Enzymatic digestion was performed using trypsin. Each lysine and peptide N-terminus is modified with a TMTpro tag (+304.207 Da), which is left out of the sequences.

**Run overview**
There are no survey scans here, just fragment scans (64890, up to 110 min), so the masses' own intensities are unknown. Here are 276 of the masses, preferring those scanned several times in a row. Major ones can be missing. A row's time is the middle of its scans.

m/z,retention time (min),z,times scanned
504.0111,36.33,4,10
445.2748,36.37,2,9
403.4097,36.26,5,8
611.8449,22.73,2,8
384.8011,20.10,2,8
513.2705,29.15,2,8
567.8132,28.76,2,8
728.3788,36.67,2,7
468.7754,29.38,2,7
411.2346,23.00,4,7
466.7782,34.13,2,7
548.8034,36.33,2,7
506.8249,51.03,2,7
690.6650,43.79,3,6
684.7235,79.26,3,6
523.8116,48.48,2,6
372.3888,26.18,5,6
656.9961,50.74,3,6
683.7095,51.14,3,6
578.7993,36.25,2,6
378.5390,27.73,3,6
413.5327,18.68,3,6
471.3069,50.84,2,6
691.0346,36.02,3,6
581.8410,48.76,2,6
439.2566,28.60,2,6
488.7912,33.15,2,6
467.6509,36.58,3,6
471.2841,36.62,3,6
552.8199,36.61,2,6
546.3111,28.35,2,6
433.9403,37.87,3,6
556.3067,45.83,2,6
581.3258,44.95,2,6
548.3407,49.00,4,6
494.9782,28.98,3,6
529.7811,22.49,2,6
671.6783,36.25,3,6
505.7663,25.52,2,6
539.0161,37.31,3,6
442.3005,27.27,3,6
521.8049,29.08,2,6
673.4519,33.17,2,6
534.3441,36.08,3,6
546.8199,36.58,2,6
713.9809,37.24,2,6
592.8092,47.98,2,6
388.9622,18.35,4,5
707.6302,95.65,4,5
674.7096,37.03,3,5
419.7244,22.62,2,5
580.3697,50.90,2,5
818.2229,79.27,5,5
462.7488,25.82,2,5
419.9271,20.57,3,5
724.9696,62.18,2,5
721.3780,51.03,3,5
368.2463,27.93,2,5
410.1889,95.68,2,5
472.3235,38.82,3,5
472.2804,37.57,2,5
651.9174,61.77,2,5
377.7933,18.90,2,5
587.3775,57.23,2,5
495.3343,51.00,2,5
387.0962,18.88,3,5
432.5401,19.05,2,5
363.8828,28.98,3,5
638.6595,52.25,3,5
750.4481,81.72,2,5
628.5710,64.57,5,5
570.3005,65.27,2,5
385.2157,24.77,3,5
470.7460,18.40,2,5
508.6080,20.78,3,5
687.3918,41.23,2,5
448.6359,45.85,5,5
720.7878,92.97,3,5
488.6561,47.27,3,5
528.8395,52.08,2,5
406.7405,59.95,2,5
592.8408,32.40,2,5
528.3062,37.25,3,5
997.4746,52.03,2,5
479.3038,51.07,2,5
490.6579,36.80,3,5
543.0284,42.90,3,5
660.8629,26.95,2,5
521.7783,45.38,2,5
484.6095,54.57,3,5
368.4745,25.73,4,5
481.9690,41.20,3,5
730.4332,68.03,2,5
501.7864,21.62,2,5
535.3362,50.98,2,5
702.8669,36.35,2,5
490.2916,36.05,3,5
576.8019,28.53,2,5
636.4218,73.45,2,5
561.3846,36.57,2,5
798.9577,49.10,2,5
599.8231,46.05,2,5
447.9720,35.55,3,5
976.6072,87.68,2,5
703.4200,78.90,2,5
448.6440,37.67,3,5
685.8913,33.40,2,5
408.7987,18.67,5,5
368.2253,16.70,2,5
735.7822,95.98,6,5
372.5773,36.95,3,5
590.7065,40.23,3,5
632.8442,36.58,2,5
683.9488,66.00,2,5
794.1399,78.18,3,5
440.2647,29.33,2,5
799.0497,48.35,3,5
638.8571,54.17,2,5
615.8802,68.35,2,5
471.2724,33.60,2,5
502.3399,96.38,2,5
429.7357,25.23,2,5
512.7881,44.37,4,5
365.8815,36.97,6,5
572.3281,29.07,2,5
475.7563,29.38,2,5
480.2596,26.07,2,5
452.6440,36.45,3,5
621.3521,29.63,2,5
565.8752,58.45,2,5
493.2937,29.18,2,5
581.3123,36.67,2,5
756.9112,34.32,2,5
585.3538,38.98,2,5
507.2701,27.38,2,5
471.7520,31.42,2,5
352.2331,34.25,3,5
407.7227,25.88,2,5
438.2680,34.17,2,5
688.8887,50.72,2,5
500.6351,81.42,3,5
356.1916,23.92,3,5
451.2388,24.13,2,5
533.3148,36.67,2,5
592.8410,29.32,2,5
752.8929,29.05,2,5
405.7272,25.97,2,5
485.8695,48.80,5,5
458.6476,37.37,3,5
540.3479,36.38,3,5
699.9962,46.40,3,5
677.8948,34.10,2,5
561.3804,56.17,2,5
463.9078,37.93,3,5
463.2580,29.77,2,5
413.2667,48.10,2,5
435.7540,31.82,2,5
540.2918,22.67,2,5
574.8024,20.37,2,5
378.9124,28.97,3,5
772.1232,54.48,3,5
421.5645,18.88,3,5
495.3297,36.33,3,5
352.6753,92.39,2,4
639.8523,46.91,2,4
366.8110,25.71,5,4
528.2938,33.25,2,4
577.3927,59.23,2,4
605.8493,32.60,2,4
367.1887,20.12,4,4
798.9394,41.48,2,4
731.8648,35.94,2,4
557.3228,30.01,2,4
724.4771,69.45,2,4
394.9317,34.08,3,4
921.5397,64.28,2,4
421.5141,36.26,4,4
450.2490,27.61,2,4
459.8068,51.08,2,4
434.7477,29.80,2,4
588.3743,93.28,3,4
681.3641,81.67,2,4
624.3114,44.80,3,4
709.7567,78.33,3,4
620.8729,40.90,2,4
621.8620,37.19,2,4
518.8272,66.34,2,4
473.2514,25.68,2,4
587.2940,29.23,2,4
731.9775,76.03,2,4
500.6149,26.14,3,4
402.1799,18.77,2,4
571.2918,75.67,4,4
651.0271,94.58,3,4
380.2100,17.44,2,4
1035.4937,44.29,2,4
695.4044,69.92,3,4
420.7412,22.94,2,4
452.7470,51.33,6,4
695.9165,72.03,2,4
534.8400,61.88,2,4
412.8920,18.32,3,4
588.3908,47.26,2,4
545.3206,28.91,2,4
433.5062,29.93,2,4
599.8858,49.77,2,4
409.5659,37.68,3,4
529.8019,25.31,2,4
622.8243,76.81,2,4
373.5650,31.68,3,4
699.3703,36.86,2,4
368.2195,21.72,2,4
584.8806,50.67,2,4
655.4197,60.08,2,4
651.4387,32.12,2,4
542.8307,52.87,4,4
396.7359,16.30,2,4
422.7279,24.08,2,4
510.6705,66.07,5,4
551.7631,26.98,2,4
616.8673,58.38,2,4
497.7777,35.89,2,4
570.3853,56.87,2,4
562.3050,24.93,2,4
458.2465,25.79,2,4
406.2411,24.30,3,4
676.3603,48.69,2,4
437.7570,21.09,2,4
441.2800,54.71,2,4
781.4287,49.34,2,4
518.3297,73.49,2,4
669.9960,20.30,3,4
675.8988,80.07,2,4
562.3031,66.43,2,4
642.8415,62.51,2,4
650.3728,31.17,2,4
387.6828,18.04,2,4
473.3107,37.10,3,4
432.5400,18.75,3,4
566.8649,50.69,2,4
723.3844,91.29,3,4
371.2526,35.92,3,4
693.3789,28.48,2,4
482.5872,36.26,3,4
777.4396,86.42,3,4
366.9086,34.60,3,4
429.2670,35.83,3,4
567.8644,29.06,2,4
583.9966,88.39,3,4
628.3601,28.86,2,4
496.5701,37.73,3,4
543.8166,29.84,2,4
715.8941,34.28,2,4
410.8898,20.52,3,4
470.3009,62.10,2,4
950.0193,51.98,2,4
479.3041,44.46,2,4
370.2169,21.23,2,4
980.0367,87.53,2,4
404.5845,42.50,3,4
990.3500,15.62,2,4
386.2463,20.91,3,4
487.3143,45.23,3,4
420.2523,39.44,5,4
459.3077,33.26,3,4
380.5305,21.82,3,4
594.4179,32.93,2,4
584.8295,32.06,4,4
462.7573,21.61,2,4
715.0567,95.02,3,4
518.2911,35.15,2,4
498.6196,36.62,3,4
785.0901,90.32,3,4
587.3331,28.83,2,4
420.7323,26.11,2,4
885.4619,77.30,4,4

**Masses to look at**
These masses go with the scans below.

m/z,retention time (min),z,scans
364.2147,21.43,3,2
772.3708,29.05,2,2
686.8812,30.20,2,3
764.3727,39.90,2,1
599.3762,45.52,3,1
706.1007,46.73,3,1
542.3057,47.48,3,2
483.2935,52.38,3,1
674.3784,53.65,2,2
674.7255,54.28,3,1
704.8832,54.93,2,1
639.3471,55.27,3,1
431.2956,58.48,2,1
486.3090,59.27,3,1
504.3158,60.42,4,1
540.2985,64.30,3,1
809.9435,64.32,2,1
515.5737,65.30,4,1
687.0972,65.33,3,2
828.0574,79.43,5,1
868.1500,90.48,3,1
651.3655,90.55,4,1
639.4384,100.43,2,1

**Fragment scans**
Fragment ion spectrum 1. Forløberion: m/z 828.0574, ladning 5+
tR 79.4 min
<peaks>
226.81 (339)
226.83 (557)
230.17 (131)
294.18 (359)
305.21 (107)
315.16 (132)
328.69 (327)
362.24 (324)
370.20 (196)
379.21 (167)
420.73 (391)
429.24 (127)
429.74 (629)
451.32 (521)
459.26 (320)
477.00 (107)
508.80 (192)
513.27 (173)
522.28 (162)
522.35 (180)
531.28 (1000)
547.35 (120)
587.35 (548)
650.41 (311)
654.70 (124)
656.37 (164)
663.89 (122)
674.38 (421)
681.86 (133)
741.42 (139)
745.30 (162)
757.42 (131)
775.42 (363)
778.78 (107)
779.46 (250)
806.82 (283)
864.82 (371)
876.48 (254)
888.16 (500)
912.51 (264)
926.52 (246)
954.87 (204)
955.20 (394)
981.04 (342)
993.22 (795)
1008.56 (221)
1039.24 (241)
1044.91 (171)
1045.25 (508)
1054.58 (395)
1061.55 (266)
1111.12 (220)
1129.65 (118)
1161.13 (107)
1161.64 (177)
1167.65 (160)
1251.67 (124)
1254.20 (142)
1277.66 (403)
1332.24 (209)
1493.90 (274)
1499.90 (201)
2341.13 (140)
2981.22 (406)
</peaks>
Call: GPQSTTQGVNSLAGSILLFHNKPGDQTEGAAK [0.99]
What each peak is: 587.35 is b3 | 451.32 is y1 | 1045.25 is y25 3+ M+1 | 888.16 is y20 3+ | 674.38 is b4 | 1277.66 is y10 | 1054.58 is y14 2+ | 955.20 is y22 3+ M+1 | 775.42 is b5 | 981.04 is y13 2+ | 362.24 is b1 | 650.41 is y4 | 1061.55 is b8 | 912.51 is y12 2+ | 876.48 is b6 | 779.46 is y5 | 1008.56 is y7 | 1111.12 is y15 2+ | 954.87 is y22 3+ | 522.35 is y2 | 1044.91 is y25 3+ | 656.37 is b4-H2O | 1167.65 is y16 2+ | 315.16 is internal NSL | 757.42 is b5-H2O | 305.21 is intact tag | 778.78 is y16 3+

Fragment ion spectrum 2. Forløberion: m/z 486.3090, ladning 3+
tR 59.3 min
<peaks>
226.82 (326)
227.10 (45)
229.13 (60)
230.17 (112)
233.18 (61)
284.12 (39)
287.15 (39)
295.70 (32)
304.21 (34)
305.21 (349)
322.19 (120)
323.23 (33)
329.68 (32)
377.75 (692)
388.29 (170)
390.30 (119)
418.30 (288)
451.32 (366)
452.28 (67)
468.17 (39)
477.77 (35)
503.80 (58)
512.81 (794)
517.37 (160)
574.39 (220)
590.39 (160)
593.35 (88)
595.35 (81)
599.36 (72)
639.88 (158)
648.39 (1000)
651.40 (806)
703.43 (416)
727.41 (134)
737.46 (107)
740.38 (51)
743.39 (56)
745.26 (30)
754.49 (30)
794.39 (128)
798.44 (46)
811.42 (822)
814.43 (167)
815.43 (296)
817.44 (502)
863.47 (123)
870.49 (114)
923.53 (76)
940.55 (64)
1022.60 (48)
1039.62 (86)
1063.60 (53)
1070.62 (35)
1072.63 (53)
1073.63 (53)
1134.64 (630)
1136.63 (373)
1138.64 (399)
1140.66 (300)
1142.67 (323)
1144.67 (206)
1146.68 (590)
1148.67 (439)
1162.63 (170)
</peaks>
Call: LVGEFRK [0.99]
What each peak is: 377.75 is y3 2+ | 703.43 is b4 | 451.32 is y1 | 305.21 is intact tag | 418.30 is b1 | 574.39 is b3 | 590.39 is y2-NH3 | 517.37 is b2 | 390.30 is a1 | 737.46 is y3-NH3 | 1039.62 is y6 | 923.53 is y5-NH3 | 940.55 is y5 | 503.80 is b6 2+ | 1022.60 is y6-NH3 | 304.21 is y2 2+ | 295.70 is y2-NH3 2+ | 754.49 is y3

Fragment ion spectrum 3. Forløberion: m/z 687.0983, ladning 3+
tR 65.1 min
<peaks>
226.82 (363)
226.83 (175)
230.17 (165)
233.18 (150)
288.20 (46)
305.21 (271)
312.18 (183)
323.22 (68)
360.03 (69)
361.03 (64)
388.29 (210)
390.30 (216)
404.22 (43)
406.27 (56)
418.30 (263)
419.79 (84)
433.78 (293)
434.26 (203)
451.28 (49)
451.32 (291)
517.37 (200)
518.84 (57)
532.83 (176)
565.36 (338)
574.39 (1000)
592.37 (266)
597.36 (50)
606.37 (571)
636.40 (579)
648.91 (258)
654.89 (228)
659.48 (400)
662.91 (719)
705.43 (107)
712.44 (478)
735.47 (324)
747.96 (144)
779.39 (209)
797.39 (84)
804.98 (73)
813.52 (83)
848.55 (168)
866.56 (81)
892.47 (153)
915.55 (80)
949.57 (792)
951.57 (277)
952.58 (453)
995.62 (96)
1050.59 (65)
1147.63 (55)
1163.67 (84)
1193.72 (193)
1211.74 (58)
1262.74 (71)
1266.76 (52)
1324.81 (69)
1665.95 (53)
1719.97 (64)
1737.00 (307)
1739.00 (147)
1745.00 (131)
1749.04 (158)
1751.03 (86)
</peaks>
Call: EKPTFLVANK [0.99]
What each peak is: 662.91 is b6 2+ | 636.40 is y3 | 606.37 is b5 2+ | 712.44 is b7 2+ | 565.36 is y2 | 735.47 is y4 | 433.78 is b2 2+ | 451.32 is y1 | 305.21 is intact tag | 434.26 is b1 | 1193.72 is y8 | 532.83 is b4 2+ | 848.55 is y5 | 747.96 is b8 2+ | 995.62 is y6 | 813.52 is y9 2+ | 866.56 is b2 | 804.98 is b9 2+ | 1324.81 is b6 | 1211.74 is b5 | 406.27 is a1 | 597.36 is y8 2+

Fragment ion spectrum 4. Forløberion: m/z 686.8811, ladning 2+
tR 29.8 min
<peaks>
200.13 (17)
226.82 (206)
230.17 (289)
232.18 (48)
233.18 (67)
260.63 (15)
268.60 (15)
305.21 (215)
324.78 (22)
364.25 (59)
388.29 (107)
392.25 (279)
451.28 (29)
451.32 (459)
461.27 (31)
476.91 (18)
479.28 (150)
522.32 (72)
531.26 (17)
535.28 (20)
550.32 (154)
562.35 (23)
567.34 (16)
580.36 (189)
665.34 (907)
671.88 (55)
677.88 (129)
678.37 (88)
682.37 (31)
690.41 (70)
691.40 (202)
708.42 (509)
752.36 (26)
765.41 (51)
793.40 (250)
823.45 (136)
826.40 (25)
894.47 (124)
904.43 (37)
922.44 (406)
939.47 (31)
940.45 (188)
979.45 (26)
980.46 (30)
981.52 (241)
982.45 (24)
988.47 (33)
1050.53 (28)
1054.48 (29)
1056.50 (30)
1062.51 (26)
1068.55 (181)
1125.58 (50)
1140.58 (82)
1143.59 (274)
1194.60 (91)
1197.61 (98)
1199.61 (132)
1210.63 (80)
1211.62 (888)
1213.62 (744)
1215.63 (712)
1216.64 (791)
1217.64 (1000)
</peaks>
Call: SSADQEK [0.99]
What each peak is: 665.34 is b4 | 708.42 is y3 | 451.32 is y1 | 922.44 is b6 | 392.25 is b1 | 793.40 is b5 | 981.52 is y6 | 305.21 is intact tag | 691.40 is y3-NH3 | 580.36 is y2 | 550.32 is b3 | 479.28 is b2 | 823.45 is y4 | 677.88 is p-H2O 2+ | 678.37 is p-NH3 2+ | 522.32 is a3 | 690.41 is y3-H2O | 364.25 is a1 | 765.41 is a5 | 904.43 is b6-H2O | 461.27 is b2-H2O | 451.28 is a2 | 562.35 is y2-H2O

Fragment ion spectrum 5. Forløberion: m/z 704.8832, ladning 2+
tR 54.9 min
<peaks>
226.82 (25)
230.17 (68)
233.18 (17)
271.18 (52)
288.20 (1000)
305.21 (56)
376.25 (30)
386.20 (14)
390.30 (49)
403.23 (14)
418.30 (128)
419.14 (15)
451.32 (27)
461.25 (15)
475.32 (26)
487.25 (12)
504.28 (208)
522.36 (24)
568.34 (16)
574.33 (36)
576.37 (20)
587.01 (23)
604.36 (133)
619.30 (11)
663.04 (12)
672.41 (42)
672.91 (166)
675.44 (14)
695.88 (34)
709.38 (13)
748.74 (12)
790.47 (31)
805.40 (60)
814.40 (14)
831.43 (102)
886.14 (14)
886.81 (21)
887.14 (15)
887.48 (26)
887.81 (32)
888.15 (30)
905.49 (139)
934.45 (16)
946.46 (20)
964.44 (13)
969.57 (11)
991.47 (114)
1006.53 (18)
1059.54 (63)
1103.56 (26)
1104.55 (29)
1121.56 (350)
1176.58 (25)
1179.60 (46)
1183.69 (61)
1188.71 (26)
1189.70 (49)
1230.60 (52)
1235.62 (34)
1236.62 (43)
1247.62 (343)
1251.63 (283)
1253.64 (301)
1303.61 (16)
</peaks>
Call: LGEVSDTDIR [0.99]
What each peak is: 288.20 is y2 | 1121.56 is b8 | 504.28 is y4 | 905.49 is b6 | 604.36 is b3 | 418.30 is b1 | 991.47 is y9 | 805.40 is y7 | 305.21 is intact tag | 271.18 is y2-NH3 | 390.30 is a1 | 695.88 is p-H2O 2+ | 790.47 is b5 | 887.48 is b6-H2O | 475.32 is b2 | 1103.56 is b8-H2O | 576.37 is a3 | 1006.53 is b7 | 934.45 is y8 | 419.14 is internal SDTD | 403.23 is y3 | 386.20 is y3-NH3 | 487.25 is y4-NH3 | 619.30 is y5

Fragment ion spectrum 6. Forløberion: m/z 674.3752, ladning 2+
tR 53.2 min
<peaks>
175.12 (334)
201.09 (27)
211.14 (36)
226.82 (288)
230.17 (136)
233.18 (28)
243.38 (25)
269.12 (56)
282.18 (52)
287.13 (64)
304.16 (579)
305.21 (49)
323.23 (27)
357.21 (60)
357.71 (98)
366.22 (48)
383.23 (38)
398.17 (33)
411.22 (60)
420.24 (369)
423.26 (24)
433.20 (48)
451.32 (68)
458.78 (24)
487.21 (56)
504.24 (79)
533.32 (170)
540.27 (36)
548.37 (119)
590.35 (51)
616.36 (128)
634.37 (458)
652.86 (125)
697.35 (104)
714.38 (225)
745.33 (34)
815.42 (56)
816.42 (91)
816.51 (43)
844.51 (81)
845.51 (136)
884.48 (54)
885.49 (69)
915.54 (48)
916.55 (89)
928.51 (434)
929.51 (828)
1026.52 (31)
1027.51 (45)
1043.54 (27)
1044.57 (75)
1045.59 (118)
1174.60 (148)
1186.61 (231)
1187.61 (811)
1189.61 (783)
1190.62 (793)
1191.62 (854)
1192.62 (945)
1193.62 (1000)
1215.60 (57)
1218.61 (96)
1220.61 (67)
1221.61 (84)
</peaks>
Call: DLTPIAEER [0.99]
What each peak is: 304.16 is y2 | 634.37 is b3 | 928.51 is y8 | 420.24 is b1 | 175.12 is y1 | 714.38 is y6 | 533.32 is b2 | 616.36 is b3-H2O | 697.35 is y6-NH3 | 844.51 is b5 | 504.24 is y4 | 287.13 is y2-NH3 | 411.22 is internal PIAE | 487.21 is y4-NH3 | 815.42 is y7 | 282.18 is internal PIA | 305.21 is intact tag | 915.54 is b6 | 433.20 is y3 | 816.51 is a5 | 383.23 is internal TPIA | 540.27 is internal PIAEE

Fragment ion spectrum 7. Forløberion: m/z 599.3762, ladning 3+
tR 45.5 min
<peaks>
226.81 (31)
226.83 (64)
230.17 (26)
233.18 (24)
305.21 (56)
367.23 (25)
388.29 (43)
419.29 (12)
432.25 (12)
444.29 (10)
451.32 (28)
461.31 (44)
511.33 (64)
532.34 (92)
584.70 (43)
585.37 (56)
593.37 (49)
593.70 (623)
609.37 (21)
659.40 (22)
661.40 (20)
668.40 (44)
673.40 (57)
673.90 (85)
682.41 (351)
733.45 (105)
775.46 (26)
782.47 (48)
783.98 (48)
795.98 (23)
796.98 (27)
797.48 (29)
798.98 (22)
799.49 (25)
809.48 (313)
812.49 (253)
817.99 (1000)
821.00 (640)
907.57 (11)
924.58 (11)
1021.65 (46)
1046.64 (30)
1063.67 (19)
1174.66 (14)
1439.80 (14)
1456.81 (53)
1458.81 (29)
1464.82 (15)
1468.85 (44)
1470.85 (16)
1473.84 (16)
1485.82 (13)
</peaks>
Call: RVVTFRPGQK [0.98]
What each peak is: 593.70 is p-NH3 3+ | 733.45 is y4 | 532.34 is b6 2+ | 673.40 is b9 2+ | 305.21 is intact tag | 593.37 is p-H2O 3+ | 668.40 is y9 2+ | 461.31 is b1 | 1046.64 is b6-NH3 | 451.32 is y1 | 367.23 is y4 2+ | 659.40 is y9-H2O 2+ | 609.37 is b8 2+ | 1063.67 is b6 | 907.57 is b5

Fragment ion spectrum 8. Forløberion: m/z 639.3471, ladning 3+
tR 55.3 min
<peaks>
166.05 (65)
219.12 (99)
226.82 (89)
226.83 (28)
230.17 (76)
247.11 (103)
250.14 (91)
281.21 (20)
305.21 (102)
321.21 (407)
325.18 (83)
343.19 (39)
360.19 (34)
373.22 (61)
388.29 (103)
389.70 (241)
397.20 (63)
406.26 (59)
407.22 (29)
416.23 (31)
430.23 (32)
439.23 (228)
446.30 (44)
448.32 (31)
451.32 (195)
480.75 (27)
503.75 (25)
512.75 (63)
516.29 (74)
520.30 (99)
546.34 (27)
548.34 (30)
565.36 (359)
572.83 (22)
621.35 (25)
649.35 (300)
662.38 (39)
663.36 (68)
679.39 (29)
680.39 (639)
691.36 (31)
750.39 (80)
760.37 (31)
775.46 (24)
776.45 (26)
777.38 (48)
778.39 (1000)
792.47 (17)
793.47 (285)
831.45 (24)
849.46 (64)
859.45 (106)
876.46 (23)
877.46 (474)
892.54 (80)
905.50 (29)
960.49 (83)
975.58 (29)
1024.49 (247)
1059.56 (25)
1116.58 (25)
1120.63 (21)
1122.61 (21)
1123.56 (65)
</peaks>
Call: TNEEVM(+15.99)VIDNK [0.99]
What each peak is: 778.39 is b4 | 680.39 is y3 | 877.46 is b5 | 565.36 is y2 | 649.35 is b3 | 793.47 is y4 | 1024.49 is b6 | 451.32 is y1 | 859.45 is b5-H2O | 247.11 is internal VM(+15.99) | 305.21 is intact tag | 219.12 is internal VM(+15.99)-CO | 520.30 is b2 | 960.49 is b6-CH4SO | 892.54 is y5 | 750.39 is a4 | 663.36 is y3-NH3 | 1123.56 is b7 | 849.46 is a5 | 406.26 is b1 | 662.38 is y3-H2O | 360.19 is internal M(+15.99)VI | 760.37 is b4-H2O | 548.34 is y2-NH3 | 975.58 is y6-CH4SO | 776.45 is y4-NH3 | 621.35 is a3 | 1059.56 is b7-CH4SO | 775.46 is y4-H2O | 1120.63 is y7-H2O

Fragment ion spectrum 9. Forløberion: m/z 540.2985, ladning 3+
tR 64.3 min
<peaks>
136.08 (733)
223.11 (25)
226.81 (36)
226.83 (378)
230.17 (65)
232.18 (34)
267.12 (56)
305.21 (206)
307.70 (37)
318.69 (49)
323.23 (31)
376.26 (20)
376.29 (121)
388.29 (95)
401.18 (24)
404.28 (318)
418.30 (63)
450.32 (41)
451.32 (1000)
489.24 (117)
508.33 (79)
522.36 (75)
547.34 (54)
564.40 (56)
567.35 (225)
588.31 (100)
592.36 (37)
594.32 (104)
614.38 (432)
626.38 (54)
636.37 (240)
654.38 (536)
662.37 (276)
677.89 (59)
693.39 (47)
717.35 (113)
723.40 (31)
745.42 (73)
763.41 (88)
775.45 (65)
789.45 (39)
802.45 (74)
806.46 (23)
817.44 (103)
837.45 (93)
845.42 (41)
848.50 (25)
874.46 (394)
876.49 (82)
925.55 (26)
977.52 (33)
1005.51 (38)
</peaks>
Call: VYSYGMYK [0.99]
What each peak is: 451.32 is y1 | 136.08 is immonium Y | 654.38 is b3 | 614.38 is y2 | 874.46 is b5 | 404.28 is b1 | 636.37 is b3-H2O | 567.35 is b2 | 305.21 is intact tag | 376.29 is a1 | 817.44 is b4 | 802.45 is y4 | 745.42 is y3 | 626.38 is a3 | 789.45 is a4 | 1005.51 is b6 | 307.70 is y2 2+

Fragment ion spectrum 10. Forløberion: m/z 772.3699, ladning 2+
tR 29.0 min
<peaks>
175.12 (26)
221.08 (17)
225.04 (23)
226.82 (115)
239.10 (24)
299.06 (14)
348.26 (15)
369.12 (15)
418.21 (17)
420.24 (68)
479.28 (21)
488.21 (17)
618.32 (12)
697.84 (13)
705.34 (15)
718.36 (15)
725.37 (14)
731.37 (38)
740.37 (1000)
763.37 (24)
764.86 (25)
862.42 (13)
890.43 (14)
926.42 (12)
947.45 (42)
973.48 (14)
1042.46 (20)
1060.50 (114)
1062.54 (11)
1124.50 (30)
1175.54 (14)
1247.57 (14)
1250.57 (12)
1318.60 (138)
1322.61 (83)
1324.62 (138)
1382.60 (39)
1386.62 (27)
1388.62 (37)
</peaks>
Call: DSM(+15.99)GQSLSGGER [0.90]
What each peak is: 740.37 is p-CH4SO 2+ | 1060.50 is y11-CH4SO | 420.24 is b1 | 1124.50 is y11 | 175.12 is y1 | 763.37 is p-H2O 2+ | 479.28 is a2 | 488.21 is y5-NH3 | 418.21 is y4 | 890.43 is y9 | 862.42 is b6-CH4SO | 618.32 is y6 | 926.42 is b6 | 1062.54 is b8-CH4SO

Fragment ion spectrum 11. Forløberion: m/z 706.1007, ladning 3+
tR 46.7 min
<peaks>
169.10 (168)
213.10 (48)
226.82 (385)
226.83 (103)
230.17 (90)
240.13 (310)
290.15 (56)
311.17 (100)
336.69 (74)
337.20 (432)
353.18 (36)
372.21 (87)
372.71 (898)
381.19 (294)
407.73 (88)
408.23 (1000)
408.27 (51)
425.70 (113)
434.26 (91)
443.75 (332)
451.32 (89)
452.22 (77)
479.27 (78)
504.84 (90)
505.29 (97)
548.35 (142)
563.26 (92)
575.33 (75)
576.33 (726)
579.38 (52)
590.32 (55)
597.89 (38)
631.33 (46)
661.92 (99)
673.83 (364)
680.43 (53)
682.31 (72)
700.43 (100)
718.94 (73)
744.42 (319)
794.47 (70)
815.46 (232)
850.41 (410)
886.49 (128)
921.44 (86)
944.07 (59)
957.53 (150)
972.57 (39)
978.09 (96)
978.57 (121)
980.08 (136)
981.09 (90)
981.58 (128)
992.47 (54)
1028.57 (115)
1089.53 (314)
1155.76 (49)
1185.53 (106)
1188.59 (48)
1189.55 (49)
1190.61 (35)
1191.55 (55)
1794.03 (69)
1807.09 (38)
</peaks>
Call: SKIASVQNTQK [0.90]
What each peak is: 548.35 is b5 2+ | 700.43 is p-NH3 3+ | 661.92 is b7 2+ | 504.84 is b4 2+ | 451.32 is y1 | 718.94 is b8 2+ | 794.47 is y4 | 680.43 is y3 | 579.38 is y2 | 597.89 is b6 2+

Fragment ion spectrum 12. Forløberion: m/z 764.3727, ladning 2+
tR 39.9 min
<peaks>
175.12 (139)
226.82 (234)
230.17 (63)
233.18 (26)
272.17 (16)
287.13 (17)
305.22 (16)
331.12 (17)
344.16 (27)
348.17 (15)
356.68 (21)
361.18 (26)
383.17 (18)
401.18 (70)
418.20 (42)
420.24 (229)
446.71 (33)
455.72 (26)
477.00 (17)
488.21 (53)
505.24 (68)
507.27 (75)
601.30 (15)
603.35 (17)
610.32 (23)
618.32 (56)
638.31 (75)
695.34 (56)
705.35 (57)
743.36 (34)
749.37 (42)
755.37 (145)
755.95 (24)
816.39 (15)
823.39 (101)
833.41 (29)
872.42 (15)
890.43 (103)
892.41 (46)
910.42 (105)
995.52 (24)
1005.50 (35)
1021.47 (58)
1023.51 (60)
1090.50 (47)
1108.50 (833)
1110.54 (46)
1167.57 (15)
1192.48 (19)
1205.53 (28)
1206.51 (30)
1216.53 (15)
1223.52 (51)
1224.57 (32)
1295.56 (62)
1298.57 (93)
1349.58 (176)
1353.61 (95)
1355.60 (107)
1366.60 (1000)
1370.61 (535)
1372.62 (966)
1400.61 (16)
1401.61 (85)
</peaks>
Relative to scan 10, this peptide measures about 15.99 Da lighter. Recurring here: scan 10's b1, y1, y4, y6 and y9. Shifted by that mass: that scan's b6 to 910.42, y11 to 1108.50.
Call: DSMGQSLSGGER [0.99]
What each peak is: 1108.50 is y11 | 420.24 is b1 | 755.37 is p-H2O 2+ | 175.12 is y1 | 910.42 is b6 | 890.43 is y9 | 823.39 is b5 | 638.31 is b3 | 507.27 is b2 | 401.18 is y4-NH3 | 505.24 is y5 | 1023.51 is b7 | 1021.47 is y10 | 705.35 is y7 | 618.32 is y6 | 695.34 is b4 | 488.21 is y5-NH3 | 1090.50 is y11-H2O | 1110.54 is b8 | 892.41 is b6-H2O | 418.20 is y4 | 1005.50 is b7-H2O | 833.41 is y8 | 344.16 is y3-NH3 | 361.18 is y3 | 995.52 is a7 | 610.32 is a3 | 331.12 is internal SGGE | 287.13 is y2-NH3 | 305.22 is intact tag | 1167.57 is b9 | 816.39 is y8-NH3 | 601.30 is y6-NH3 | 872.42 is y9-H2O

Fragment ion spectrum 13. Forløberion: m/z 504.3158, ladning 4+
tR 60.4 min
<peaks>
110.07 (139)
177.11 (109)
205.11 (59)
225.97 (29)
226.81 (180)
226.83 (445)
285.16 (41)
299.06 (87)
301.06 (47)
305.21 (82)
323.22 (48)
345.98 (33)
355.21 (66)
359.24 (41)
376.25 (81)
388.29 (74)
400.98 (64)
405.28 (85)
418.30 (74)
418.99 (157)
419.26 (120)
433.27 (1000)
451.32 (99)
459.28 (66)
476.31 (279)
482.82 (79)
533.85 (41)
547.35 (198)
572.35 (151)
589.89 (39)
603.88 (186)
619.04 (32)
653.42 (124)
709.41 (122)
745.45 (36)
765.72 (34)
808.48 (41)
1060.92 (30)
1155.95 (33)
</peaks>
Call: LNKELVHNVALR [0.99]
What each peak is: 547.35 is b4 2+ | 603.88 is b5 2+ | 572.35 is y5 | 110.07 is immonium H | 653.42 is b6 2+ | 709.41 is y6 | 305.21 is intact tag | 482.82 is b3 2+ | 418.30 is b1 | 355.21 is y6 2+ | 808.48 is y7 | 285.16 is internal NVA | 359.24 is y3

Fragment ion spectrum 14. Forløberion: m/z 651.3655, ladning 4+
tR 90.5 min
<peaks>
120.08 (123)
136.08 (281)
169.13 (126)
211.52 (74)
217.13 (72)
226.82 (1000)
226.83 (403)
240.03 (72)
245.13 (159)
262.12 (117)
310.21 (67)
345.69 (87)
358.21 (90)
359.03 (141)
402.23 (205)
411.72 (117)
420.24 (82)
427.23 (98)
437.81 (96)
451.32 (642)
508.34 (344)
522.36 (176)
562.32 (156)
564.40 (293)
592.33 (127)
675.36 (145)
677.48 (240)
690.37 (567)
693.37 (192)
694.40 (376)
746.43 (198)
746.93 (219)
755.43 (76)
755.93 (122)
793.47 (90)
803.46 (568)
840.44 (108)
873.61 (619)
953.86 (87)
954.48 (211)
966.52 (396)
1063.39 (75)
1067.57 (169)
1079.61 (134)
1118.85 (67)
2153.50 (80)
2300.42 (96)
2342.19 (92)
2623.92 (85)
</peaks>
Call: DTATFNLPFISLGQVGEGK [0.99]
What each peak is: 451.32 is y1 | 694.40 is y4 | 508.34 is y2 | 954.48 is b6 | 693.37 is b4 | 1067.57 is b7 | 675.36 is b4-H2O | 592.33 is b3 | 120.08 is immonium F | 840.44 is b5 | 793.47 is y5 | 358.21 is internal LPF | 420.24 is b1
Likely interfering peptide: GAEQIYIPVLIK (3+, m/z 651.41): 562.32 is b3 | 564.40 is y2 | 677.48 is y3 | 690.37 is b4 | 803.46 is b5 | 873.61 is y5 | 966.52 is b6

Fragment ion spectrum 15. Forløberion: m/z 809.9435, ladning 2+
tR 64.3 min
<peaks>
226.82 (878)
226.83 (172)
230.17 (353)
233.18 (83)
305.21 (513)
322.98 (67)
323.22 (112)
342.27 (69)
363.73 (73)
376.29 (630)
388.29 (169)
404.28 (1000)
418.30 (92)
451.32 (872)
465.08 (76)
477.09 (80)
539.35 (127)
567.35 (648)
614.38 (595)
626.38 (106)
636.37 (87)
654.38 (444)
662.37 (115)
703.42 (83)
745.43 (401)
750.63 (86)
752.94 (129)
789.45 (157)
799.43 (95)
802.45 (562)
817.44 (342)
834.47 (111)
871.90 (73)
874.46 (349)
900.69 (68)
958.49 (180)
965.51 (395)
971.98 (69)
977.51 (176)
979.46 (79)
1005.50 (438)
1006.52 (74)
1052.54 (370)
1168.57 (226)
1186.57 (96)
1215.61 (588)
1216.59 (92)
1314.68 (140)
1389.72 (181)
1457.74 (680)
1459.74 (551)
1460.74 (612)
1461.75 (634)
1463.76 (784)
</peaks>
Same neutral mass as scan 9, in a different charge state and at about the same time. Recurring here: that scan's b3, b4, b5, b6, y1, y2, y3 and y4.
Call: VYSYGMYK [0.99]
What each peak is: 404.28 is b1 | 451.32 is y1 | 567.35 is b2 | 376.29 is a1 | 614.38 is y2 | 1215.61 is y7 | 802.45 is y4 | 305.21 is intact tag | 654.38 is b3 | 1005.50 is b6 | 745.43 is y3 | 965.51 is y5 | 1052.54 is y6 | 874.46 is b5 | 817.44 is b4 | 1168.57 is b7 | 977.51 is a6 | 789.45 is a4 | 539.35 is a2 | 626.38 is a3 | 799.43 is b4-H2O | 636.37 is b3-H2O

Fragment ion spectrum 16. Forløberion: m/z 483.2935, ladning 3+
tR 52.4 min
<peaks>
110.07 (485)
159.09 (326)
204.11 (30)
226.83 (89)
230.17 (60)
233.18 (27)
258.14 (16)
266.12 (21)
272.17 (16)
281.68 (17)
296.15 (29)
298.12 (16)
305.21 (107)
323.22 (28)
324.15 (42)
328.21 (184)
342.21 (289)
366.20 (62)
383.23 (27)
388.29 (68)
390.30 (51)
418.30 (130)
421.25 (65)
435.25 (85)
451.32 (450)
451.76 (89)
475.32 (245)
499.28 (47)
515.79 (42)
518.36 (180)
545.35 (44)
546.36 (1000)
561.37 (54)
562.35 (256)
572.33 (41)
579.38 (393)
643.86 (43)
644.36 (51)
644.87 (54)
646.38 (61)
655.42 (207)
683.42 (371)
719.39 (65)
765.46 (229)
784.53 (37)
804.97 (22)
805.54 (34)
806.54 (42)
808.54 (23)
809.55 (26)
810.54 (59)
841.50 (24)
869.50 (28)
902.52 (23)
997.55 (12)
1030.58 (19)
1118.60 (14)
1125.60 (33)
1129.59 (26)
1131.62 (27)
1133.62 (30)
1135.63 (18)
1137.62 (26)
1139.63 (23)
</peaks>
Call: IGAHWQK [0.99]
What each peak is: 546.36 is b3 | 110.07 is immonium H | 451.32 is y1 | 579.38 is y2 | 683.42 is b4 | 159.09 is immonium W | 342.21 is b4 2+ | 562.35 is y2-NH3 | 475.32 is b2 | 765.46 is y3 | 655.42 is a4 | 518.36 is a3 | 418.30 is b1 | 305.21 is intact tag | 451.76 is y4 2+ | 435.25 is b5 2+ | 561.37 is y2-H2O | 390.30 is a1 | 499.28 is b6 2+ | 324.15 is internal HW | 515.79 is y6 2+ | 296.15 is internal HW-CO | 869.50 is b5 | 383.23 is y3 2+ | 841.50 is a5 | 902.52 is y4 | 266.12 is internal GAH | 1030.58 is y6 | 281.68 is y2-NH3 2+ | 997.55 is b6

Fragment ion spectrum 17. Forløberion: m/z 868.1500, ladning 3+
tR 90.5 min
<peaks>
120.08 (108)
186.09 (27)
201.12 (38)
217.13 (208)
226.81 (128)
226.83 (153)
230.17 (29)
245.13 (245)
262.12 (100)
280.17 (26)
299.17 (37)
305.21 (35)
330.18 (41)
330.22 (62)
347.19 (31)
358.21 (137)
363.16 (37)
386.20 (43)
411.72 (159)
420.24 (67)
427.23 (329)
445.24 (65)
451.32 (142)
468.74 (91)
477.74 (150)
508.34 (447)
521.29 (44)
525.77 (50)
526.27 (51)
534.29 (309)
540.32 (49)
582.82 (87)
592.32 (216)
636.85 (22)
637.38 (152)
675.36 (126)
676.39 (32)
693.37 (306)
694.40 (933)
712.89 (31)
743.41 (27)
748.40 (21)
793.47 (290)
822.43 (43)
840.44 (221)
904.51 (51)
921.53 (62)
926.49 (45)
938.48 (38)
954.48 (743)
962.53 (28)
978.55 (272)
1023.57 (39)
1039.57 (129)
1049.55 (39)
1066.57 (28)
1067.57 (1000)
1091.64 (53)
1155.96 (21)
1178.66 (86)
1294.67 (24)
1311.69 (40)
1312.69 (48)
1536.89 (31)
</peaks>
The same neutral mass as scan 14, in a different charge state and at about the same time. The peaks in common include scan 14's b4, b5, b6, b7, y1, y2, y4 and y5.
Call: DTATFNLPFISLGQVGEGK [0.99]
What each peak is: 1067.57 is b7 | 694.40 is y4 | 954.48 is b6 | 508.34 is y2 | 693.37 is b4 | 793.47 is y5 | 978.55 is y7 | 245.13 is internal PF | 840.44 is b5 | 592.32 is b3 | 217.13 is internal PF-CO | 637.38 is y3 | 451.32 is y1 | 358.21 is internal LPF | 1039.57 is a7 | 675.36 is b4-H2O | 120.08 is immonium F | 262.12 is internal FN | 1178.66 is y9 | 420.24 is b1 | 445.24 is internal PFIS | 921.53 is y6 | 1091.64 is y8 | 904.51 is y6-NH3 | 1312.69 is b9 M+1 | 926.49 is a6 | 521.29 is b2 | 386.20 is internal SLGQ | 822.43 is b5-H2O | 1311.69 is b9 | 1049.55 is b7-H2O | 201.12 is internal IS | 363.16 is internal TFN | 299.17 is internal LGQ | 305.21 is intact tag | 186.09 is internal GQ

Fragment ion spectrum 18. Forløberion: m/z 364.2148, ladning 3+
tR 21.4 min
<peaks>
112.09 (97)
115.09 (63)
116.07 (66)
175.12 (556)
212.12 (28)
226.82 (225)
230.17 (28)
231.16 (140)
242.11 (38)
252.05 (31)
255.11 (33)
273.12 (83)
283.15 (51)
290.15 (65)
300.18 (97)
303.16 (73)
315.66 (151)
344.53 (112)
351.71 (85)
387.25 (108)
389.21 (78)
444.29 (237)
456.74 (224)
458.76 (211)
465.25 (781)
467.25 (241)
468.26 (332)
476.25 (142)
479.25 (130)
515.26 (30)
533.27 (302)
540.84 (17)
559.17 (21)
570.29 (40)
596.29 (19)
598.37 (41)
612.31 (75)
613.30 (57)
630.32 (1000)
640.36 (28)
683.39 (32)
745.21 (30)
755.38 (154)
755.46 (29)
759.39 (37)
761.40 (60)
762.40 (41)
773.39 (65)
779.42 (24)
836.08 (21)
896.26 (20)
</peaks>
Call: RPGSVDR [0.99]
What each peak is: 630.32 is y6 | 175.12 is y1 | 533.27 is y5 | 458.76 is b6 2+ | 315.66 is y6 2+ | 476.25 is y4 | 231.16 is b1 2+ | 112.09 is immonium R-NH3 | 351.71 is b4 2+ | 273.12 is y2-NH3 | 389.21 is y3 | 612.31 is y6-H2O | 290.15 is y2 | 613.30 is y6-NH3 | 598.37 is b3-NH3 | 242.11 is internal PGS | 515.26 is y5-H2O

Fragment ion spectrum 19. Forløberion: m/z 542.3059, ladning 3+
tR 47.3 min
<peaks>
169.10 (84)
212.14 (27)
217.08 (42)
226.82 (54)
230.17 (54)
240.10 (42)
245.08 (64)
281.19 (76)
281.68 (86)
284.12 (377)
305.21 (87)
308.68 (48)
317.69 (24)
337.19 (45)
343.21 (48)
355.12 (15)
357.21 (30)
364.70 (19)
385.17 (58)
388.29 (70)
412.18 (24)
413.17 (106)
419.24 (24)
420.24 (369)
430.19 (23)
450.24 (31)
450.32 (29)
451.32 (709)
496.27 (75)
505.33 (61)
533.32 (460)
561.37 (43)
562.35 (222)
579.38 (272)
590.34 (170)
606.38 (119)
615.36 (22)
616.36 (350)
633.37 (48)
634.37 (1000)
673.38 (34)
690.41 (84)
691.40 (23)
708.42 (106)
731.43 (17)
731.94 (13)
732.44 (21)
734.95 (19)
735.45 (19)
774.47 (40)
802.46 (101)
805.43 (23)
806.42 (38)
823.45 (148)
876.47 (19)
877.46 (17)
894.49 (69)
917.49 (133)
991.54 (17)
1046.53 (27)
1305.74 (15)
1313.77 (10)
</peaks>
Call: DLTPADEQK [0.99]
What each peak is: 634.37 is b3 | 451.32 is y1 | 533.32 is b2 | 284.12 is internal PAD | 420.24 is b1 | 616.36 is b3-H2O | 579.38 is y2 | 562.35 is y2-NH3 | 823.45 is y4 | 917.49 is b6 | 606.38 is a3 | 413.17 is internal PADE | 708.42 is y3 | 802.46 is b5 | 305.21 is intact tag | 281.68 is y2-NH3 2+ | 690.41 is y3-H2O | 169.10 is internal PA | 496.27 is y6 2+ | 894.49 is y5 | 245.08 is internal DE | 505.33 is a2 | 385.17 is internal TPAD | 561.37 is y2-H2O | 217.08 is internal DE-CO | 774.47 is a5 | 806.42 is y4-NH3 | 1046.53 is b7 | 691.40 is y3-NH3 | 805.43 is y4-H2O | 876.47 is y5-H2O | 991.54 is y6 | 877.46 is y5-NH3 | 731.43 is b4

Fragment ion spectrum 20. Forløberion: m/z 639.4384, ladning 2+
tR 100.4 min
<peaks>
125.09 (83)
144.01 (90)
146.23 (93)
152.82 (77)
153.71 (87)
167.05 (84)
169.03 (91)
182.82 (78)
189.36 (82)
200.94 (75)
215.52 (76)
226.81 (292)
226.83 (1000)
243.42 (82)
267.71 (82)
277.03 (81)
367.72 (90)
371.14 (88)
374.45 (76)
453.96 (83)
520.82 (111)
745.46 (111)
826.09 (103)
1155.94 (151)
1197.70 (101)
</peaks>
Call: unidentified

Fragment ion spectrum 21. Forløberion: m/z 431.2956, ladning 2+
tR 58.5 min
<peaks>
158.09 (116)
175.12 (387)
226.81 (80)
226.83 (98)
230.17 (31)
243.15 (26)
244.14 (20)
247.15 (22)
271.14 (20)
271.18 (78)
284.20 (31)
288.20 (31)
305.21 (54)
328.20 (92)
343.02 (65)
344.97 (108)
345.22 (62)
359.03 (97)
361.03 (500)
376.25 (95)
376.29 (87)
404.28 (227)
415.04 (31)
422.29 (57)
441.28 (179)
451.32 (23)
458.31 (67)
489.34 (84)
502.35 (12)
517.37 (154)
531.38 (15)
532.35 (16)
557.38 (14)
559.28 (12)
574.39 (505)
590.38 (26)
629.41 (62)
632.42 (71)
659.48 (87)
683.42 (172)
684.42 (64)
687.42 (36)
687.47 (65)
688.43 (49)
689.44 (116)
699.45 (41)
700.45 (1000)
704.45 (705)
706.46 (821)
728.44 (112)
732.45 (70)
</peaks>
Call: not identified

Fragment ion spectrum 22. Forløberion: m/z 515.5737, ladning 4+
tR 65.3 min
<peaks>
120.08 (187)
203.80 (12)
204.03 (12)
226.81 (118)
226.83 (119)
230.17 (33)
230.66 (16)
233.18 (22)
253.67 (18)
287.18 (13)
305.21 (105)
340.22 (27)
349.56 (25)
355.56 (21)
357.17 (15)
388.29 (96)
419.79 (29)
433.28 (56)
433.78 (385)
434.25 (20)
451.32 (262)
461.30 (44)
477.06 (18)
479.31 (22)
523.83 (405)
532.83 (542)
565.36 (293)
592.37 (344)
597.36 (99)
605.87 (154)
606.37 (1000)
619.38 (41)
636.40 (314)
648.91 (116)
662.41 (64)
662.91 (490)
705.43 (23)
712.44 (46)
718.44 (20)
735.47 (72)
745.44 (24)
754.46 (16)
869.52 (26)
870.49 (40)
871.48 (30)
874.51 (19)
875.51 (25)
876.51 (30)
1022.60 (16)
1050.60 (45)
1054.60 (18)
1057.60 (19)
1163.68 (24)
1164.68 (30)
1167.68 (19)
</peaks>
Same neutral mass as scan 3, at another charge and at about the same time. The peaks in common include scan 3's b5 2+, b6 2+, b7 2+, y1, y2, y3, y4 and y8 2+.
Call: EKPTFLVANK [0.99]
What each peak is: 606.37 is b5 2+ | 532.83 is b4 2+ | 662.91 is b6 2+ | 523.83 is b4-H2O 2+ | 433.78 is b2 2+ | 636.40 is y3 | 565.36 is y2 | 451.32 is y1 | 120.08 is immonium F | 305.21 is intact tag | 597.36 is y8 2+ | 735.47 is y4 | 712.44 is b7 2+ | 619.38 is y3-NH3 | 434.25 is b1 | 718.44 is y4-NH3

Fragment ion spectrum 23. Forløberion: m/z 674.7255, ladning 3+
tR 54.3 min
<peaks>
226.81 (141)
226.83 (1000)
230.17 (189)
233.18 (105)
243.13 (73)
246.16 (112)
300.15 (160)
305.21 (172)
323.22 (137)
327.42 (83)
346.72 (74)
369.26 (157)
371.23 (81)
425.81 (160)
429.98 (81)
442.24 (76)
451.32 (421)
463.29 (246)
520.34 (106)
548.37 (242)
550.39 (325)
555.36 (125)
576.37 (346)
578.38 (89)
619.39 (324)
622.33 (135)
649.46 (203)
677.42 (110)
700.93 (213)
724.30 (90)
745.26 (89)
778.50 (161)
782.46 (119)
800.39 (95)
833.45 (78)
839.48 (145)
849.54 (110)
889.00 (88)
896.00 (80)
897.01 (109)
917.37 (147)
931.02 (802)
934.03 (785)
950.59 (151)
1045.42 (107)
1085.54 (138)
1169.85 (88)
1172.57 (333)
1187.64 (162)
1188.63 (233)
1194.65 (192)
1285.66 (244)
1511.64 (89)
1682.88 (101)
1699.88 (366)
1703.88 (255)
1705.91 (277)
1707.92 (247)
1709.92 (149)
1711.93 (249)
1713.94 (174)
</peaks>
Call: KLSTAQYYNVAR [0.99]
What each peak is: 1172.57 is y10 | 619.39 is b6 2+ | 1285.66 is y11 | 700.93 is b7 2+ | 305.21 is intact tag | 425.81 is b2 2+ | 369.26 is b1 2+ | 839.48 is b9 2+ | 1085.54 is y9 | 622.33 is y5 | 555.36 is b5 2+ | 782.46 is b8 2+ | 246.16 is y2 | 889.00 is b10 2+ | 442.24 is y4-NH3

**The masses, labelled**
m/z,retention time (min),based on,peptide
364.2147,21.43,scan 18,RPGSVDR
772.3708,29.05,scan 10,DSM(+15.99)GQSLSGGER
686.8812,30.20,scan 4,SSADQEK
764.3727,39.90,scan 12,DSMGQSLSGGER
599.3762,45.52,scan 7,RVVTFRPGQK
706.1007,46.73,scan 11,SKIASVQNTQK
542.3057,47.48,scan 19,DLTPADEQK
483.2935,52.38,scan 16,IGAHWQK
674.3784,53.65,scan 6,DLTPIAEER
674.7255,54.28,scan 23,KLSTAQYYNVAR
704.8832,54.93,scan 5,LGEVSDTDIR
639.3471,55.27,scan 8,TNEEVM(+15.99)VIDNK
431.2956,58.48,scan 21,unknown
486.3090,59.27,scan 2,LVGEFRK
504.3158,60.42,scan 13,LNKELVHNVALR
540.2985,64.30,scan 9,VYSYGMYK
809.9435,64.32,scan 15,VYSYGMYK
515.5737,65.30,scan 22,EKPTFLVANK
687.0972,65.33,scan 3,EKPTFLVANK
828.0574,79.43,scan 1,GPQSTTQGVNSLAGSILLFHNKPGDQTEGAAK
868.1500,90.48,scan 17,DTATFNLPFISLGQVGEGK
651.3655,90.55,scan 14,DTATFNLPFISLGQVGEGK
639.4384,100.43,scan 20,unknown